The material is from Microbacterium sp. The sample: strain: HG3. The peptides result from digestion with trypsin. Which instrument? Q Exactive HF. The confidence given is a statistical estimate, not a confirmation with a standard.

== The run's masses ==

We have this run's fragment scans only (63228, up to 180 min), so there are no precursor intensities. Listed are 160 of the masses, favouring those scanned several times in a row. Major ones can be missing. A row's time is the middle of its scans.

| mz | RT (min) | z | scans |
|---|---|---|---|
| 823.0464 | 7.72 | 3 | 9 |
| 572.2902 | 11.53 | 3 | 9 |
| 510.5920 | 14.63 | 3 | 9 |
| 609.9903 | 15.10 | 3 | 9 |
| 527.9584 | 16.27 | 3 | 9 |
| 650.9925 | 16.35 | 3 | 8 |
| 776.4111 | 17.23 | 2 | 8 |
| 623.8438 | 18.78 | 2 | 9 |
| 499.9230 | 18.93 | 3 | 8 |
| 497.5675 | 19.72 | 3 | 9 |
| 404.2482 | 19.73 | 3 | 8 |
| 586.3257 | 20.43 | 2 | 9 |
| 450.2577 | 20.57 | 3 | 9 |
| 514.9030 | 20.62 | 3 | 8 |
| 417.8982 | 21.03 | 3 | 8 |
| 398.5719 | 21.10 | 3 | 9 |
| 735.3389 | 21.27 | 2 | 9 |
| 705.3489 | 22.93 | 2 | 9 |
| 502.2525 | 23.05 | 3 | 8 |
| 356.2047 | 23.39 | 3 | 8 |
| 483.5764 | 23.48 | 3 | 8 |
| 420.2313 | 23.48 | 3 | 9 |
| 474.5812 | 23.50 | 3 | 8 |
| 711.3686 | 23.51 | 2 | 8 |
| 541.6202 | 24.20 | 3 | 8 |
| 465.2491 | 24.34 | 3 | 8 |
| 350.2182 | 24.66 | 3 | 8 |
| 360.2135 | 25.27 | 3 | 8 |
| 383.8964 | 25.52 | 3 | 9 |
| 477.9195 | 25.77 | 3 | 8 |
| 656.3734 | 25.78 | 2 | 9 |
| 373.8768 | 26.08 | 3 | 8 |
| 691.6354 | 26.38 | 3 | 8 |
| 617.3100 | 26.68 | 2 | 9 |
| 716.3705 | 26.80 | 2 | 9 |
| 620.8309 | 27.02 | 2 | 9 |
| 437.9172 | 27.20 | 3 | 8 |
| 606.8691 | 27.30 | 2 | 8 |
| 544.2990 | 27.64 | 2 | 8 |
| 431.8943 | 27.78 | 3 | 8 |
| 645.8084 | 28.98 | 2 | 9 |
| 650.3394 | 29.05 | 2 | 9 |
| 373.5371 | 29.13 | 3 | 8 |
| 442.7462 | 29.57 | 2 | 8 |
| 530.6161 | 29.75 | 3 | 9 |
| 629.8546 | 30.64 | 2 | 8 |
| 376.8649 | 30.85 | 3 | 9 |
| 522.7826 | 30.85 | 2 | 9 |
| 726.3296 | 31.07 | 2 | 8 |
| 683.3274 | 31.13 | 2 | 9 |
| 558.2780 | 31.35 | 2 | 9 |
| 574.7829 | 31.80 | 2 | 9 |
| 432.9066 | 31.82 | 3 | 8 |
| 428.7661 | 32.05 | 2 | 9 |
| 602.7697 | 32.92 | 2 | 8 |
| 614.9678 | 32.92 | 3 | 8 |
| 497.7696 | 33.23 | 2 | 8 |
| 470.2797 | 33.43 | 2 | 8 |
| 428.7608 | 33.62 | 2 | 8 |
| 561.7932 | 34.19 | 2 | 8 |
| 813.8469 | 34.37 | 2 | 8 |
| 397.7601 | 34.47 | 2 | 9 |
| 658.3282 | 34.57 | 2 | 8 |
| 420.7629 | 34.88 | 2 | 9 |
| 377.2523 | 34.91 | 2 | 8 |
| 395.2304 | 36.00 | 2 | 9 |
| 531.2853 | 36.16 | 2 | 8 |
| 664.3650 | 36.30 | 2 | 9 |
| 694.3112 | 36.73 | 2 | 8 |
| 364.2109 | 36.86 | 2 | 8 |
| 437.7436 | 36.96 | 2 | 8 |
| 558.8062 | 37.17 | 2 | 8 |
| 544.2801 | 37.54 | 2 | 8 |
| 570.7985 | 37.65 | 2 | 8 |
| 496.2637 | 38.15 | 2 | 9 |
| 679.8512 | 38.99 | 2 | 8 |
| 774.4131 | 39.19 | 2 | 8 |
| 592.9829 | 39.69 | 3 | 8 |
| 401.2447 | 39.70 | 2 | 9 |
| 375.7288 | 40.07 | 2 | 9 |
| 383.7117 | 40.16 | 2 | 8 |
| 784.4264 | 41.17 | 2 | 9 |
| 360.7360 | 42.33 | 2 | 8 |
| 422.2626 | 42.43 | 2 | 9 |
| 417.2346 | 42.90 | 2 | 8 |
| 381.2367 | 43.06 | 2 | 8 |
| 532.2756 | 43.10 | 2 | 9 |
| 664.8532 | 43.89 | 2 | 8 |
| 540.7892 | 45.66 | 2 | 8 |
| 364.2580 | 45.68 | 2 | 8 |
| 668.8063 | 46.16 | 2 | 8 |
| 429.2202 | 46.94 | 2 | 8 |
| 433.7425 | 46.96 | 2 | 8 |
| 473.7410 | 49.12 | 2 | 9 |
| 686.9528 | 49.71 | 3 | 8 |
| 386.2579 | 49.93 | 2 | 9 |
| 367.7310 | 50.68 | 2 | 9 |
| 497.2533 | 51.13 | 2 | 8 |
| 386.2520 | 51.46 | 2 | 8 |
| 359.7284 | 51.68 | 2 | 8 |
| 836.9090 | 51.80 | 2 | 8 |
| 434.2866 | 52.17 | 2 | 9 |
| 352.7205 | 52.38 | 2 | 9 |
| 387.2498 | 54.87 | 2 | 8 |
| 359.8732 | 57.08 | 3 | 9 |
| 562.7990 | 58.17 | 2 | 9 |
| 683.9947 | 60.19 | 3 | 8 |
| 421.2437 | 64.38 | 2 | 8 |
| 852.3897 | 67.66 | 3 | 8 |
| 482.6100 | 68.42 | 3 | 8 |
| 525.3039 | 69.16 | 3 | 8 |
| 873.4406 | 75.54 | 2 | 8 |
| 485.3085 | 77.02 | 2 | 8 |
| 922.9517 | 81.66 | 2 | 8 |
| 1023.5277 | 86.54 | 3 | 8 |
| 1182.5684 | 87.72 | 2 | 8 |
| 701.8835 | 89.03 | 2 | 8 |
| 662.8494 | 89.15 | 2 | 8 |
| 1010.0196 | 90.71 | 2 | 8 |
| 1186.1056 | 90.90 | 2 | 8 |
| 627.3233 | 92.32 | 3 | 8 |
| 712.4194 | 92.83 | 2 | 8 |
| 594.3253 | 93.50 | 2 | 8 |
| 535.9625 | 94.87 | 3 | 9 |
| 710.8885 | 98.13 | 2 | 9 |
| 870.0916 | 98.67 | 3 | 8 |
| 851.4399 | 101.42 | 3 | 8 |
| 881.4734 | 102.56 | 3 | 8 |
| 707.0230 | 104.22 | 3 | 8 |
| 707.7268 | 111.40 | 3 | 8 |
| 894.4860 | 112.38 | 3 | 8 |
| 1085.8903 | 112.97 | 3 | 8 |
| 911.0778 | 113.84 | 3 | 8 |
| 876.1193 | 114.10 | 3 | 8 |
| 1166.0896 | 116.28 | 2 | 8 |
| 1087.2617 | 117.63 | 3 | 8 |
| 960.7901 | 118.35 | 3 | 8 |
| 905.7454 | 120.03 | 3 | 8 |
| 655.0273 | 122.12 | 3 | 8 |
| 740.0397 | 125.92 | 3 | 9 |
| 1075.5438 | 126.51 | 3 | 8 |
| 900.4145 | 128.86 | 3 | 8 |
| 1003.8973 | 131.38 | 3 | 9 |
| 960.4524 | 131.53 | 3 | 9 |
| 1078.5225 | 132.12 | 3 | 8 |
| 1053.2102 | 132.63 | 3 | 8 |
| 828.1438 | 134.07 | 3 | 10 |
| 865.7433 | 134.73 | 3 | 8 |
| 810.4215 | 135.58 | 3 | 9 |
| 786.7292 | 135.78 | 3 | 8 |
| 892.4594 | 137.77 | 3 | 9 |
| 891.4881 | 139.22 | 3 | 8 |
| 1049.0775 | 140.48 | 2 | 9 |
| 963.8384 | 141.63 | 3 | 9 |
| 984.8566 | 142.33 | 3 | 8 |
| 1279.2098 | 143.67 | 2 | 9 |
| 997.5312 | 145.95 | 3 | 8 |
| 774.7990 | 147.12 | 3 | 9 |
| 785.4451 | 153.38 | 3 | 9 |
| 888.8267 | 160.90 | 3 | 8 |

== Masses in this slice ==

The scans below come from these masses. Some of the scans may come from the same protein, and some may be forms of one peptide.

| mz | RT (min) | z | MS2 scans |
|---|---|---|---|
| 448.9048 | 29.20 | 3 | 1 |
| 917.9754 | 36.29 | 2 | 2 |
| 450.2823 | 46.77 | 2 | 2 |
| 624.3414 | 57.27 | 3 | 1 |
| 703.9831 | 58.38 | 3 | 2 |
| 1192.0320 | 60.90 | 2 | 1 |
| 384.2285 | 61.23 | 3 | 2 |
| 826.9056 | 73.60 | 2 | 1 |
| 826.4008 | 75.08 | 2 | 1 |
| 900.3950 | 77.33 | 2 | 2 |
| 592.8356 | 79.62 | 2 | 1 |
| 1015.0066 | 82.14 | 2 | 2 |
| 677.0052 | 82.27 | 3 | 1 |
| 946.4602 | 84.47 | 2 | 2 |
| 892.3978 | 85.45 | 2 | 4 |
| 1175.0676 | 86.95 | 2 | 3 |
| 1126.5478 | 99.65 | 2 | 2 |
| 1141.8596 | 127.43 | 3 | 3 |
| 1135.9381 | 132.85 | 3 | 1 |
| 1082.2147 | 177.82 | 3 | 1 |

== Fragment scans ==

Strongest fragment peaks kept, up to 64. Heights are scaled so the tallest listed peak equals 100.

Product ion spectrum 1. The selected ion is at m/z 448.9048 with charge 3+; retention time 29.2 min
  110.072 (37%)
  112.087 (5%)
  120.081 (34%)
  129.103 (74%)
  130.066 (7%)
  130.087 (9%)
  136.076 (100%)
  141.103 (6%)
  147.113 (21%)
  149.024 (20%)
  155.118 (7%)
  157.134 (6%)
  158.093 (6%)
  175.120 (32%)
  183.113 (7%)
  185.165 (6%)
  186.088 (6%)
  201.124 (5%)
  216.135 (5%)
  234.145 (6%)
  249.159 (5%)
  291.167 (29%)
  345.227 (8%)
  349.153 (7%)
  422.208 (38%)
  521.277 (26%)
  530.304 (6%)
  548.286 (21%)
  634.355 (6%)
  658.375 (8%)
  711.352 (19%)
Proposed peptide: KAYGGAYIVMGSK (confidence 0.99)
Protein: Acyl-CoA carboxylase subunit beta (PWF71_05670, A0AAJ5VDB9, Microbacterium maritypicum)
Annotated peaks:
* 136.076 = imm(Y)
* 129.103 = y(1)-H2O
* 422.208 = y(4)
* 291.167 = y(3)
* 521.277 = y(5)
* 548.286 = b(6)
* 147.113 = y(1)
* 711.352 = b(7)
* 130.087 = y(1)-NH3
* 183.113 = b(2)-NH3
* 349.153 = internal AYGG
* 186.088 = internal GGA
* 634.355 = y(6)
* 234.145 = y(2)
* 216.135 = y(2)-H2O

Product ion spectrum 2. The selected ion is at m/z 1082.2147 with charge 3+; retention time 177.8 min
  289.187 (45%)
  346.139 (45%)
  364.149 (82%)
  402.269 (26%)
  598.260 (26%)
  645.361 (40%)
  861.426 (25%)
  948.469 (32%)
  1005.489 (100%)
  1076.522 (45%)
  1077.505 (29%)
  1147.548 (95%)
Proposed peptide: DFTYAAEAYDAVILVALASLAAGSTDGADIAAK (confidence 0.90)
Annotated peaks:
* 1005.489 = y(11)
* 1147.548 = y(13)
* 364.149 = b(3)
* 1076.522 = y(12)
* 289.187 = y(3)
* 346.139 = b(3)-H2O
* 645.361 = y(7)
* 948.469 = y(10)
* 402.269 = y(4)
* 598.260 = b(5)
* 861.426 = y(9)

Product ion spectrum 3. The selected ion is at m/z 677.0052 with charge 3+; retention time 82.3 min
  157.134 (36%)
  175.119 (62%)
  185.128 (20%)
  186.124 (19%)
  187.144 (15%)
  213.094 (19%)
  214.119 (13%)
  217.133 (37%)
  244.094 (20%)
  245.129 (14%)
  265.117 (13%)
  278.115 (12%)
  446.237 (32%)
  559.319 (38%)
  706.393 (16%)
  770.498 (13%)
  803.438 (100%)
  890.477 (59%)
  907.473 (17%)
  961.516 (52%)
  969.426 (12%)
Proposed peptide: LANEYTYNVASPFLAAER (confidence 0.99)
Protein: Acyl-CoA carboxylase subunit beta (PWF71_05670, A0AAJ5VDB9, Microbacterium maritypicum)
Annotated peaks:
* 803.438 = y(7)
* 175.119 = y(1)
* 890.477 = y(8)
* 961.516 = y(9)
* 559.319 = y(5)
* 217.133 = internal PF-CO
* 157.134 = a(2)
* 446.237 = y(4)
* 244.094 = internal NE
* 185.128 = b(2)
* 186.124 = internal NV-CO
* 706.393 = y(6)
* 245.129 = internal PF
* 214.119 = internal NV
* 265.117 = internal YT
* 278.115 = internal YN
* 969.426 = b(8)

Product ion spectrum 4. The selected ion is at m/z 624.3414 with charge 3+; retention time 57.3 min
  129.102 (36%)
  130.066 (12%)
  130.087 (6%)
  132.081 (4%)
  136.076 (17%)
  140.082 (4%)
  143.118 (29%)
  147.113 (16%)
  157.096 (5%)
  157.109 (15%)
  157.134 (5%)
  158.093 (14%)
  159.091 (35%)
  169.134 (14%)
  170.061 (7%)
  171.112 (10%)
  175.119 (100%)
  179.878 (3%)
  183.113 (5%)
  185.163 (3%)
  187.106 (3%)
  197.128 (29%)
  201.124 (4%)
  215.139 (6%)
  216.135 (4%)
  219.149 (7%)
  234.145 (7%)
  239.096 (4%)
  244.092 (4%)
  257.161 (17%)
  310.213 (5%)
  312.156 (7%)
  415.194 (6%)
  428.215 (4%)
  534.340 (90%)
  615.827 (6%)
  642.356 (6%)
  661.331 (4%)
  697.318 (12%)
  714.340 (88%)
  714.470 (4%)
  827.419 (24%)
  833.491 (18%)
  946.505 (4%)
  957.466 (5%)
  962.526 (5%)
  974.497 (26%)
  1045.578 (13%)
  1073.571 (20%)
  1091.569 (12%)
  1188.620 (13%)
Proposed peptide: not identified

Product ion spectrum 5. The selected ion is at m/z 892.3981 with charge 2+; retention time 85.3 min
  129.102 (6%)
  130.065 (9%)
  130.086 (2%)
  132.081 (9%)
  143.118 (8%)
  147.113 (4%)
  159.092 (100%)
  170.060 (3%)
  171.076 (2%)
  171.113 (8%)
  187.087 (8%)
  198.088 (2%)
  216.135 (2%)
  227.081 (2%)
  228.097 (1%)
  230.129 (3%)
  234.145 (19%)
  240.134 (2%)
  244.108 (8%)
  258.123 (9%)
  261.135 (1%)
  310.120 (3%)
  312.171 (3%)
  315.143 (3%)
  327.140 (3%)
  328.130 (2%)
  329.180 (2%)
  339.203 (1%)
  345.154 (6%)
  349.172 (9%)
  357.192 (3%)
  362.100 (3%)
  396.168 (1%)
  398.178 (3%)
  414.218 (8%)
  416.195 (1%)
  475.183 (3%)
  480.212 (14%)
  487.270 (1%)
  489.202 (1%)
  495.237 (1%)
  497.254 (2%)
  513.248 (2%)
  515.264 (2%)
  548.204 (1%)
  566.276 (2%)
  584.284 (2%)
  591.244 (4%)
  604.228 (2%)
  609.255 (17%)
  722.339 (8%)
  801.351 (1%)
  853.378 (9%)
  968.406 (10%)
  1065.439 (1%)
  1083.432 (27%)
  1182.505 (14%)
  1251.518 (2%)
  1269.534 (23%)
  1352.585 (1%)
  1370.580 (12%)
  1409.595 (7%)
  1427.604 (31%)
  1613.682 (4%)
Proposed peptide: VAWGTSVDDMIEMDSK (confidence 0.99)
Annotated peaks:
* 159.092 = imm(W)
* 1427.604 = y(13)
* 1083.432 = y(9)
* 1269.534 = y(11)
* 234.145 = y(2)
* 609.255 = y(5)
* 480.212 = y(4)
* 1182.505 = y(10)
* 1370.580 = y(12)
* 968.406 = y(8)
* 349.172 = y(3)
* 853.378 = y(7)
* 258.123 = internal AW
* 171.113 = b(2)
* 244.108 = internal WG
* 722.339 = y(6)
* 414.218 = b(4)
* 143.118 = a(2)
* 1409.595 = y(13)-H2O
* 129.102 = y(1)-H2O
* 345.154 = internal WGT
* 147.113 = y(1)
* 591.244 = y(5)-H2O
* 1613.682 = y(14)
* 357.192 = b(3)
* 362.100 = internal DDM
* 315.143 = internal AWG
* 230.129 = internal AW-CO
* 475.183 = internal DDMI
* 497.254 = b(5)-H2O
* 584.284 = b(6)-H2O
* 216.135 = y(2)-H2O
* 1251.518 = y(11)-H2O
* 130.086 = y(1)-NH3
* 515.264 = b(5)
* 487.270 = a(5)
* 416.195 = internal AWGT
* 489.202 = internal DMIE

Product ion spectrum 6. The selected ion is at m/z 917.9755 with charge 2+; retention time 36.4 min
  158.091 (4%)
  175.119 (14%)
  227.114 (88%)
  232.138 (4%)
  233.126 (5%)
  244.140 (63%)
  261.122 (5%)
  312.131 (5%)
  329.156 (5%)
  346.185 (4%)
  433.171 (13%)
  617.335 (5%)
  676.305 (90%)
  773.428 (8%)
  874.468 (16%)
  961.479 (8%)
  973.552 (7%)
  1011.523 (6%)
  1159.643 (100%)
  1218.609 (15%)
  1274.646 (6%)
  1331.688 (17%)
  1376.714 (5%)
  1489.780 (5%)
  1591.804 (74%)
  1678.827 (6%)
Proposed peptide: SRPYGDSVVTGVGTINGR (confidence 0.99)
Protein: Acyl-CoA carboxylase subunit beta (PWF71_05670, A0AAJ5VDB9, Microbacterium maritypicum)
Annotated peaks:
* 1159.643 = y(12)
* 676.305 = b(6)
* 227.114 = b(2)-NH3
* 1591.804 = y(16)
* 244.140 = b(2)
* 1331.688 = y(14)
* 874.468 = y(9)
* 1218.609 = b(12)
* 175.119 = y(1)
* 433.171 = internal PYGD
* 773.428 = y(8)
* 961.479 = b(9)
* 973.552 = y(10)
* 261.122 = internal PY
* 1489.780 = b(15)
* 329.156 = y(3)-NH3
* 233.126 = internal PY-CO
* 617.335 = y(6)
* 232.138 = y(2)
* 346.185 = y(3)
* 158.091 = y(1)-NH3

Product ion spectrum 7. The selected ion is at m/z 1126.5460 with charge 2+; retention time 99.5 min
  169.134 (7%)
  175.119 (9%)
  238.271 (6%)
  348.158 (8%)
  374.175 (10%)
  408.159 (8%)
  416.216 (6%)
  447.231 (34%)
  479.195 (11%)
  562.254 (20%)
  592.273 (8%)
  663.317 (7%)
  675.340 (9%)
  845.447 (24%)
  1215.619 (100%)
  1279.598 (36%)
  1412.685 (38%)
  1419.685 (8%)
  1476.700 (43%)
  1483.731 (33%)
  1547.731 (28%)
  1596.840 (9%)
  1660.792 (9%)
Proposed peptide: IMEFALAGGM[Oxidation]PC[Carbamidomethyl]IGILDSGGAR (confidence 0.50); alternatively IMEFAIAGGM[Oxidation]PC[Carbamidomethyl]IGILDSGGAR (confidence 0.50)
Protein: Acyl-CoA carboxylase subunit beta (PWF71_05670, A0AAJ5VDB9, Microbacterium maritypicum)
Annotated peaks (best match):
* 1215.619 = y(12)
* 1476.700 = y(15)
* 447.231 = y(5)
* 1483.731 = y(16)-CH4SO
* 1547.731 = y(16)
* 845.447 = y(9)
* 562.254 = y(6)
* 479.195 = internal MEFA
* 374.175 = b(3)
* 175.119 = y(1)
* 1660.792 = y(17)
* 675.340 = y(7)
* 348.158 = internal EFA
* 408.159 = internal MEF
* 1419.685 = y(14)
* 592.273 = b(5)

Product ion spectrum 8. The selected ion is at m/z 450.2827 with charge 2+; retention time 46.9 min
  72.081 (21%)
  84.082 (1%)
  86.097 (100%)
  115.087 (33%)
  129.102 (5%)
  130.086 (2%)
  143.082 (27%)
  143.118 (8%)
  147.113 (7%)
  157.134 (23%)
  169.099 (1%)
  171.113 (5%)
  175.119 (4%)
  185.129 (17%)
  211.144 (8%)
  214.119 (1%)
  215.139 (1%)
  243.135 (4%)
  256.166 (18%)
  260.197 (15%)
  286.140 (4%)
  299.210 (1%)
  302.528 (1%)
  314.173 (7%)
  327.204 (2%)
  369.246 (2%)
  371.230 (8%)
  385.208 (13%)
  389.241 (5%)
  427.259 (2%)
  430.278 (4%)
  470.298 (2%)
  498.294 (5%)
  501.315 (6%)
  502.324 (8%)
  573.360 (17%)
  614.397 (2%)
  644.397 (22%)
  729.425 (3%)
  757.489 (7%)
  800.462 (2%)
Proposed peptide: AALAAIEIK (confidence 0.99)
Annotated peaks:
* 86.097 = imm(L/I)
* 115.087 = a(2)
* 143.082 = b(2)
* 157.134 = internal AL-CO
* 644.397 = y(6)
* 256.166 = b(3)
* 573.360 = y(5)
* 185.129 = internal AL
* 260.197 = y(2)
* 385.208 = internal AAIE
* 371.230 = y(3)-H2O
* 502.324 = y(4)
* 147.113 = y(1)
* 314.173 = internal AIE
* 757.489 = y(7)
* 389.241 = y(3)
* 129.102 = y(1)-H2O
* 243.135 = internal IE
* 427.259 = internal AIEI
* 327.204 = b(4)
* 130.086 = y(1)-NH3
* 84.082 = imm(K-NH3)
* 299.210 = a(4)
* 215.139 = internal IE-CO
Likely also present: VADLAAALR [z=2] - b(2) 171.113, y(1) 175.119, b(3) 286.140, y(4) 430.278, y(5) 501.315, y(6) 614.397, y(7) 729.425, y(8) 800.462

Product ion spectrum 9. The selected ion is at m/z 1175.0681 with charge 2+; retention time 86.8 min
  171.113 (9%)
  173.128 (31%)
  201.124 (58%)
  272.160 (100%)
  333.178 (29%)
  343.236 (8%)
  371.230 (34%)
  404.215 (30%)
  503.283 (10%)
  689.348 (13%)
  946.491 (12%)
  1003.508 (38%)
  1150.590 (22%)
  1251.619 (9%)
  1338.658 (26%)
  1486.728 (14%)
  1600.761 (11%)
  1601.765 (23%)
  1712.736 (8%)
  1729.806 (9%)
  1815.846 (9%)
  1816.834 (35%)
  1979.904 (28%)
Proposed peptide: TVAVYSQDFSTFGGSLGEVAGEK (confidence 0.99)
Protein: Acyl-CoA carboxylase subunit beta (PWF71_05670, A0AAJ5VDB9, Microbacterium maritypicum)
Annotated peaks:
* 272.160 = b(3)
* 201.124 = b(2)
* 1003.508 = y(11)
* 371.230 = b(4)
* 173.128 = a(2)
* 404.215 = y(4)
* 333.178 = y(3)
* 1338.658 = y(14)
* 689.348 = y(7)
* 946.491 = y(10)
* 1600.761 = y(16)
* 503.283 = y(5)
* 1815.846 = y(18)
* 1251.619 = y(13)
* 171.113 = internal VA
* 343.236 = a(4)

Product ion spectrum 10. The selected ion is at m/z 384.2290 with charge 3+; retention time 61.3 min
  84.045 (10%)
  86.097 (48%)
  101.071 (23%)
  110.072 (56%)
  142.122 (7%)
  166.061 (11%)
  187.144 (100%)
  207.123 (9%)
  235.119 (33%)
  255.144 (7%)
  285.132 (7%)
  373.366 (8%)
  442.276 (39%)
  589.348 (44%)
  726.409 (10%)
Proposed peptide: TLLPHFGLPR (confidence 0.90)
Annotated peaks:
* 187.144 = a(2)
* 110.072 = imm(H)
* 86.097 = imm(L/I)
* 589.348 = y(5)
* 442.276 = y(4)
* 235.119 = internal PH
* 726.409 = y(6)
* 207.123 = internal PH-CO
* 255.144 = y(2)-NH3
* 285.132 = internal HF

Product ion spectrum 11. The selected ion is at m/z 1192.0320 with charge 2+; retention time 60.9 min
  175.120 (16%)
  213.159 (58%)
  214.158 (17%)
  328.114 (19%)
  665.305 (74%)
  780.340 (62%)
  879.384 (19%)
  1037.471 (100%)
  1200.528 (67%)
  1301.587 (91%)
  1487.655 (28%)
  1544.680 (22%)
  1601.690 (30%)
Proposed peptide: IVAPDDGNGGWTYGTVDGTC[Carbamidomethyl]TAR (confidence 0.99)
Annotated peaks:
* 1037.471 = y(10)
* 1301.587 = y(12)
* 665.305 = y(6)
* 1200.528 = y(11)
* 780.340 = y(7)
* 213.159 = b(2)
* 1601.690 = y(15)
* 1487.655 = y(13)
* 1544.680 = y(14)
* 879.384 = y(8)
* 328.114 = internal PDD
* 175.120 = y(1)

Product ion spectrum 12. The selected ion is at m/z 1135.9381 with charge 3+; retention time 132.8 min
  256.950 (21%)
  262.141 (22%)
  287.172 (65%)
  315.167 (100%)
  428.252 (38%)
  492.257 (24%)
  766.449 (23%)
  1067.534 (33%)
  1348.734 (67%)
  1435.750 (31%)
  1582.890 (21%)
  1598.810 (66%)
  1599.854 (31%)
Proposed peptide: ASGVIPQISIIM[Oxidation]GPAAGGAVYSPALTDFVIMVDK at M+1 (confidence 0.85)
Protein: Acyl-CoA carboxylase subunit beta (PWF71_05670, A0AAJ5VDB9, Microbacterium maritypicum)
Annotated peaks:
* 315.167 = b(4)
* 1348.734 = y(12)
* 1598.810 = y(14)
* 287.172 = a(4)
* 428.252 = b(5)
* 1067.534 = y(9)
* 1435.750 = y(13)
* 492.257 = y(4)
* 766.449 = b(8)
* 262.141 = y(2)

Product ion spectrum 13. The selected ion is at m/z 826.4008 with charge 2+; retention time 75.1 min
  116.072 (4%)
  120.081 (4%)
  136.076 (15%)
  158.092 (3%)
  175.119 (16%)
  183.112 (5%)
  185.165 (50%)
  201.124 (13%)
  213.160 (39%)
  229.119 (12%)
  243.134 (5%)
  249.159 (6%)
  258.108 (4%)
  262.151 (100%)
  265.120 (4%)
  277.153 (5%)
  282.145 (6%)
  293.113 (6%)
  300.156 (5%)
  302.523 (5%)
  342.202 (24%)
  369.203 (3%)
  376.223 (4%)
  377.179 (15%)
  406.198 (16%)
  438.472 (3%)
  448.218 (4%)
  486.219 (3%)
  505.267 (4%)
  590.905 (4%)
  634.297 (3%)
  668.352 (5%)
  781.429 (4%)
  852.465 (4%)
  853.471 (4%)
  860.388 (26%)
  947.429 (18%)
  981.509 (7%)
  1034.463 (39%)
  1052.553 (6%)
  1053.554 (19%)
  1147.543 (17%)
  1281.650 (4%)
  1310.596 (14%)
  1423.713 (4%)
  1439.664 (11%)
Proposed peptide: VLEYLSSPEWADSR (confidence 0.99)
Annotated peaks:
* 262.151 = y(2)
* 185.165 = a(2)
* 1034.463 = y(9)
* 213.160 = b(2)
* 860.388 = y(7)
* 342.202 = b(3)
* 947.429 = y(8)
* 1147.543 = y(10)
* 406.198 = internal LEY
* 175.119 = y(1)
* 377.179 = y(3)
* 136.076 = imm(Y)
* 1310.596 = y(11)
* 201.124 = internal LS
* 1439.664 = y(12)
* 249.159 = internal YL-CO
* 293.113 = internal EY
* 243.134 = internal LE
* 277.153 = internal YL
* 183.112 = internal LS-H2O
* 505.267 = b(4)
* 265.120 = internal EY-CO
* 448.218 = y(4)
* 634.297 = y(5)
* 158.092 = y(1)-NH3
Likely also present: EVAADIAEAIVAEGHR [z=2] - b(2) 229.119, b(3) 300.156, y(3) 369.203, b(5) 486.219, y(6) 668.352, y(7) 781.429, y(9) 981.509, y(10) 1052.553

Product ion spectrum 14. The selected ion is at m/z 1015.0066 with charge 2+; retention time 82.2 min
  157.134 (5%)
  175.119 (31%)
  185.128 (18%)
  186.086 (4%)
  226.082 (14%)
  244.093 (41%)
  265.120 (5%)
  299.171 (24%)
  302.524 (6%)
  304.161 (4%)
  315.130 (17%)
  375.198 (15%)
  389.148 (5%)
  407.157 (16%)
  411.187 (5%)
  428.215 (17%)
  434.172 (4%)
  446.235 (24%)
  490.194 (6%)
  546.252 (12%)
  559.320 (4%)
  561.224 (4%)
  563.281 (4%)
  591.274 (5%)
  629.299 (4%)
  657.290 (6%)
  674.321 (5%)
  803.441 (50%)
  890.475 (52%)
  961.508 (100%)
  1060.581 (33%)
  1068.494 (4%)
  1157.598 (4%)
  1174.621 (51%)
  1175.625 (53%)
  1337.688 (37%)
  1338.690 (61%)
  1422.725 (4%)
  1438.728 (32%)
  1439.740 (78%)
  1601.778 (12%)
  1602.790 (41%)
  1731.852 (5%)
The same neutral mass as scan 3, in a different charge state and at about the same time. The peaks in common include scan 3's b(2), y(1), y(4), y(5), y(7), y(8) and y(9).
Proposed peptide: LANEYTYNVASPFLAAER (confidence 0.99)
Protein: Acyl-CoA carboxylase subunit beta (PWF71_05670, A0AAJ5VDB9, Microbacterium maritypicum)
Annotated peaks:
* 961.508 = y(9)
* 1175.625 = y(11) M+1
* 890.475 = y(8)
* 1174.621 = y(11)
* 803.441 = y(7)
* 244.093 = internal NE
* 1337.688 = y(12)
* 1060.581 = y(10)
* 1438.728 = y(13)
* 175.119 = y(1)
* 446.235 = y(4)
* 299.171 = b(3)
* 185.128 = b(2)
* 428.215 = b(4)
* 315.130 = internal ANE
* 407.157 = internal NEY
* 375.198 = y(3)
* 226.082 = internal NE-H2O
* 1601.778 = y(14)
* 157.134 = a(2)
* 265.120 = internal YT
* 389.148 = internal NEY-H2O
* 674.321 = b(6)-H2O
* 411.187 = b(4)-NH3
* 591.274 = b(5)
* 1157.598 = y(11)-NH3
* 559.320 = y(5)
* 304.161 = y(2)
* 186.086 = internal AN
* 563.281 = a(5)
* 1068.494 = b(9)

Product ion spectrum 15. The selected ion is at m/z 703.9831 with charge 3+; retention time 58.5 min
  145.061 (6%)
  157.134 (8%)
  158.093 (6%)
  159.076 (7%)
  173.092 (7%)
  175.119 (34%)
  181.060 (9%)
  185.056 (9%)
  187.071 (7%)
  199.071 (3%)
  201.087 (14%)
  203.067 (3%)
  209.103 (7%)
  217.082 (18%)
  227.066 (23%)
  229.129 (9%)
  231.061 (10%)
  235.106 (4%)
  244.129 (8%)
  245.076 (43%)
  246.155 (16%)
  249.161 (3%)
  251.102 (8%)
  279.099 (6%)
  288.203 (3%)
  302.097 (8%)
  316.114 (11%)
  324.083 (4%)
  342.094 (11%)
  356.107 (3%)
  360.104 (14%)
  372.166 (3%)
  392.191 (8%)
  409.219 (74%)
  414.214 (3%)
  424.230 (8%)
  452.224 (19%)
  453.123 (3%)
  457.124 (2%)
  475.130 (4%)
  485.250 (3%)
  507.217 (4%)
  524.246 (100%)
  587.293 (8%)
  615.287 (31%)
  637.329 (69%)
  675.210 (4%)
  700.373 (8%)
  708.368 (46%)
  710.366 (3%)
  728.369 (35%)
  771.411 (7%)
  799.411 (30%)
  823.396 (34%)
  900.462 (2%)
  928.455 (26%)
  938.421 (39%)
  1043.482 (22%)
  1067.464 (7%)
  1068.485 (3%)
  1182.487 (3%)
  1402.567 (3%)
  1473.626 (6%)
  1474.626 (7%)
Proposed peptide: SGVAHYLAEDEDDAIDYAR (confidence 0.99)
Protein: Acyl-CoA carboxylase subunit beta (PWF71_05670, A0AAJ5VDB9, Microbacterium maritypicum)
Annotated peaks:
* 524.246 = y(4)
* 409.219 = y(3)
* 637.329 = y(5)
* 708.368 = y(6)
* 245.076 = internal ED
* 938.421 = y(8)
* 728.369 = b(7)
* 823.396 = y(7)
* 175.119 = y(1)
* 615.287 = b(6)
* 799.411 = b(8)
* 928.455 = b(9)
* 227.066 = internal ED-H2O
* 1043.482 = b(10)
* 452.224 = b(5)
* 217.082 = internal ED-CO
* 246.155 = y(2)
* 360.104 = internal DED
* 201.087 = internal AE
* 342.094 = internal DED-H2O
* 316.114 = internal AED
* 231.061 = internal DD
* 229.129 = y(2)-NH3
* 700.373 = a(7)
* 244.129 = b(3)
* 587.293 = a(6)
* 424.230 = a(5)
* 251.102 = internal DY-CO
* 302.097 = internal DDA
* 392.191 = y(3)-NH3
* 1067.464 = y(9)
* 173.092 = internal AE-CO
* 771.411 = a(8)
* 209.103 = internal AH
* 159.076 = internal DA-CO
* 187.071 = internal DA
* 158.093 = y(1)-NH3
* 279.099 = internal DY
* 145.061 = b(2)
* 475.130 = internal DEDD
* 507.217 = y(4)-NH3
* 235.106 = internal YA
* 485.250 = internal AHYL
* 372.166 = internal AHY
* 1402.567 = b(13)
* 710.366 = b(7)-H2O
* 1182.487 = y(10)
* 203.067 = internal DD-CO
* 414.214 = internal HYL
* 900.462 = a(9)

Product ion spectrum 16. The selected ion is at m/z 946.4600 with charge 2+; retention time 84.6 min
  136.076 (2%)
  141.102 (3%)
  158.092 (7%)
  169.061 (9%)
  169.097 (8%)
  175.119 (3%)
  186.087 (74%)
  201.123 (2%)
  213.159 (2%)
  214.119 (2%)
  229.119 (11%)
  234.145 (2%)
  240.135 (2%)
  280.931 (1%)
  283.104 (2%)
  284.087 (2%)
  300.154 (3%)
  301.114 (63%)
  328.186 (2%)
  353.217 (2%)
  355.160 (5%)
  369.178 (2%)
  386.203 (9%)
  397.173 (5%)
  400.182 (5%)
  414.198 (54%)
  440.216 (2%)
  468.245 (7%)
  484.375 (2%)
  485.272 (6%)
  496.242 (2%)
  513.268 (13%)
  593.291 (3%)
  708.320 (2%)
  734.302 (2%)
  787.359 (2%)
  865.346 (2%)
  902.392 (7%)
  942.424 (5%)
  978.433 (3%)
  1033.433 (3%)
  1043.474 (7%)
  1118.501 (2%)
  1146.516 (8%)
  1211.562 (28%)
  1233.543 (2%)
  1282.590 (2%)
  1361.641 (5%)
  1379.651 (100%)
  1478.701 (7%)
Proposed peptide: NADLVPAPATSFDDMISK (confidence 0.99)
Annotated peaks:
* 1379.651 = y(13)
* 186.087 = b(2)
* 301.114 = b(3)
* 414.198 = b(4)
* 1211.562 = y(11)
* 513.268 = b(5)
* 229.119 = internal DL
* 169.061 = b(2)-NH3
* 386.203 = a(4)
* 169.097 = internal PA
* 158.092 = a(2)
* 1478.701 = y(14)
* 1043.474 = y(9)
* 485.272 = a(5)
* 1361.641 = y(13)-H2O
* 942.424 = y(8)
* 397.173 = b(4)-NH3
* 141.102 = internal PA-CO
* 300.154 = internal ADL
* 593.291 = y(5)
* 201.123 = internal IS
* 496.242 = b(5)-NH3
* 284.087 = b(3)-NH3
* 234.145 = y(2)
* 708.320 = y(6)
* 283.104 = b(3)-H2O
* 1282.590 = y(12)
* 240.135 = internal APA
* 213.159 = internal LV
* 328.186 = internal DLV

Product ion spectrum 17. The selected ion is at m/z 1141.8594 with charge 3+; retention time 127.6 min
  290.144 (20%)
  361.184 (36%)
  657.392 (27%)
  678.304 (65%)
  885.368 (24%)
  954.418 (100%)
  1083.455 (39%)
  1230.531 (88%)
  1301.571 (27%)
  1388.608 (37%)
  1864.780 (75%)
Proposed peptide: TLLSFLPDNNMAELPSYESAFEFETTDADR (confidence 0.90)
Protein: Acyl-CoA carboxylase subunit beta (PWF71_05670, A0AAJ5VDB9, Microbacterium maritypicum)
Annotated peaks:
* 954.418 = y(8)
* 1230.531 = y(10)
* 1864.780 = y(16)
* 678.304 = y(6)
* 1083.455 = y(9)
* 1388.608 = y(12)
* 361.184 = y(3)
* 657.392 = b(6)-H2O
* 1301.571 = y(11)
* 290.144 = y(2)

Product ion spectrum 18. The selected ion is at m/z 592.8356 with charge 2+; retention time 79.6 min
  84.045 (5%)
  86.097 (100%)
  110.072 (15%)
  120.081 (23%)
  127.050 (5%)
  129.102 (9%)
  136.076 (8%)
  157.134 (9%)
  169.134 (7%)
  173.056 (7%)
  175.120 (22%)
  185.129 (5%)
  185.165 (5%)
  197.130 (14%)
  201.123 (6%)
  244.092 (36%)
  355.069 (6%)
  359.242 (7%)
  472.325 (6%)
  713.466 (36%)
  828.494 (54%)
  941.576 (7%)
Proposed peptide: GDALDGALLLAR (confidence 0.99)
Protein: ATPase (F6W70_04700, A0AAD3X5H8, Microbacterium maritypicum)
Annotated peaks:
* 86.097 = imm(L/I)
* 828.494 = y(8)
* 713.466 = y(7)
* 244.092 = b(3)
* 175.120 = y(1)
* 157.134 = internal AL-CO
* 941.576 = y(9)
* 359.242 = y(3)
* 173.056 = b(2)
* 472.325 = y(4)
* 185.129 = internal AL

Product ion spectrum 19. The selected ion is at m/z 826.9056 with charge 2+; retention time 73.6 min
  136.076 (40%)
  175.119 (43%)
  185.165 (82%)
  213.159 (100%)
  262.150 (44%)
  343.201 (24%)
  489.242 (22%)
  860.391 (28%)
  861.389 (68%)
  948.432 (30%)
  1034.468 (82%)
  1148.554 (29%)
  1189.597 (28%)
Proposed peptide: VLEYLSSPEWADSR at M+1 (confidence 0.90)
Annotated peaks:
* 213.159 = b(2)
* 185.165 = a(2)
* 1034.468 = y(9)
* 861.389 = y(7) M+1
* 262.150 = y(2)
* 175.119 = y(1)
* 136.076 = imm(Y)
* 860.391 = y(7)

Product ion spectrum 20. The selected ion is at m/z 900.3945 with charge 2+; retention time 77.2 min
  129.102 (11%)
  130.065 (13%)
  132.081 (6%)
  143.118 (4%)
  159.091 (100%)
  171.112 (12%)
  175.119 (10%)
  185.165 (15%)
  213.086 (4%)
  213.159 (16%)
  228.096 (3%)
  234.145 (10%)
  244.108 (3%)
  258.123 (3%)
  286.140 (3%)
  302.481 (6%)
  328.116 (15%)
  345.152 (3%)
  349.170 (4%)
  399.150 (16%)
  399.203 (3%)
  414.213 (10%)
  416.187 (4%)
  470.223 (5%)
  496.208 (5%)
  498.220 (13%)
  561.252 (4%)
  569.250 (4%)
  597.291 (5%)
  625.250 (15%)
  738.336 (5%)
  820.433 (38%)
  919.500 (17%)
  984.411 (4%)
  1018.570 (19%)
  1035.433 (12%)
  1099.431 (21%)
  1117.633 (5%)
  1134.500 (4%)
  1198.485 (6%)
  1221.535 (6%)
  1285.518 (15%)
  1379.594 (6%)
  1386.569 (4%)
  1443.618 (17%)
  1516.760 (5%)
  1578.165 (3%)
Against scan 5, the neutral mass is about 15.99 Da heavier. Recurring here: that scan's b(2), b(4), y(2) and y(3). Moved by the same mass: that scan's y(4) to 496.208, y(5) to 625.250, y(6) to 738.336, y(8) to 984.411, y(9) to 1099.431.
Proposed peptide: VAWGTSVDDMIEM[Oxidation]DSK (confidence 0.99)
Annotated peaks:
* 159.091 = imm(W)
* 1099.431 = y(9)
* 1443.618 = y(13)
* 625.250 = y(5)
* 1285.518 = y(11)
* 1035.433 = y(9)-CH4SO
* 171.112 = b(2)
* 129.102 = y(1)-H2O
* 414.213 = b(4)
* 234.145 = y(2)
* 1198.485 = y(10)
* 1379.594 = y(13)-CH4SO
* 1221.535 = y(11)-CH4SO
* 738.336 = y(6)
* 496.208 = y(4)
* 143.118 = a(2)
* 561.252 = y(5)-CH4SO
* 984.411 = y(8)
* 1134.500 = y(10)-CH4SO
* 349.170 = y(3)
* 1386.569 = y(12)
* 258.123 = internal AW
* 244.108 = internal WG
Likely also present: VIAPDDAVVVPFTAQTR [z=2] - y(1) 175.119, b(2) 213.159, y(7) 820.433, y(8) 919.500, y(9) 1018.570, y(10) 1117.633

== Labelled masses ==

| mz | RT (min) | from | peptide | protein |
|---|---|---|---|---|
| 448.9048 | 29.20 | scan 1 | KAYGGAYIVMGSK | Acyl-CoA carboxylase subunit beta (A0AAJ5VDB9) |
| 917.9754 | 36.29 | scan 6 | SRPYGDSVVTGVGTINGR | Acyl-CoA carboxylase subunit beta (A0AAJ5VDB9) |
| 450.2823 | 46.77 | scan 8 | AALAAIEIK | - |
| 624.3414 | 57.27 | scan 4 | unlabelled | - |
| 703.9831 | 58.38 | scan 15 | SGVAHYLAEDEDDAIDYAR | Acyl-CoA carboxylase subunit beta (A0AAJ5VDB9) |
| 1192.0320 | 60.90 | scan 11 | IVAPDDGNGGWTYGTVDGTC[Carbamidomethyl]TAR | - |
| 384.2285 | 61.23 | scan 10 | TLLPHFGLPR | - |
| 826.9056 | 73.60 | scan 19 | VLEYLSSPEWADSR at M+1 | - |
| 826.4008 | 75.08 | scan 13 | VLEYLSSPEWADSR | - |
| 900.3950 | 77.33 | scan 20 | VAWGTSVDDMIEM[Oxidation]DSK | - |
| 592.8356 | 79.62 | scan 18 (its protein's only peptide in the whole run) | GDALDGALLLAR | ATPase (A0AAD3X5H8) (rests on one peptide) |
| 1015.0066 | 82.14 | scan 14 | LANEYTYNVASPFLAAER | Acyl-CoA carboxylase subunit beta (A0AAJ5VDB9) |
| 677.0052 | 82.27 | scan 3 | LANEYTYNVASPFLAAER | Acyl-CoA carboxylase subunit beta (A0AAJ5VDB9) |
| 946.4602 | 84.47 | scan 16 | NADLVPAPATSFDDMISK | - |
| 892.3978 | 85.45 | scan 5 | VAWGTSVDDMIEMDSK | - |
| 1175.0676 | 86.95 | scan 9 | TVAVYSQDFSTFGGSLGEVAGEK | Acyl-CoA carboxylase subunit beta (A0AAJ5VDB9) |
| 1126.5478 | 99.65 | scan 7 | IMEFALAGGM[Oxidation]PC[Carbamidomethyl]IGILDSGGAR (I or L uncertain) | Acyl-CoA carboxylase subunit beta (A0AAJ5VDB9) |
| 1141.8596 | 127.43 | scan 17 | TLLSFLPDNNMAELPSYESAFEFETTDADR | Acyl-CoA carboxylase subunit beta (A0AAJ5VDB9) |
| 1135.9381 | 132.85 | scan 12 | ASGVIPQISIIM[Oxidation]GPAAGGAVYSPALTDFVIMVDK at M+1 | Acyl-CoA carboxylase subunit beta (A0AAJ5VDB9) |
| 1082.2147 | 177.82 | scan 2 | DFTYAAEAYDAVILVALASLAAGSTDGADIAAK | - |

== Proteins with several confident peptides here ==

- Scans 1, 3, 6, 7, 9, 12, 14, 15 and 17: 8 peptides of Acyl-CoA carboxylase subunit beta (PWF71_05670, A0AAJ5VDB9, Microbacterium maritypicum). These scans cover residues 79-119, 123-144, 165-198, 233-281, 414-426 and 475-492 of its 532 residues.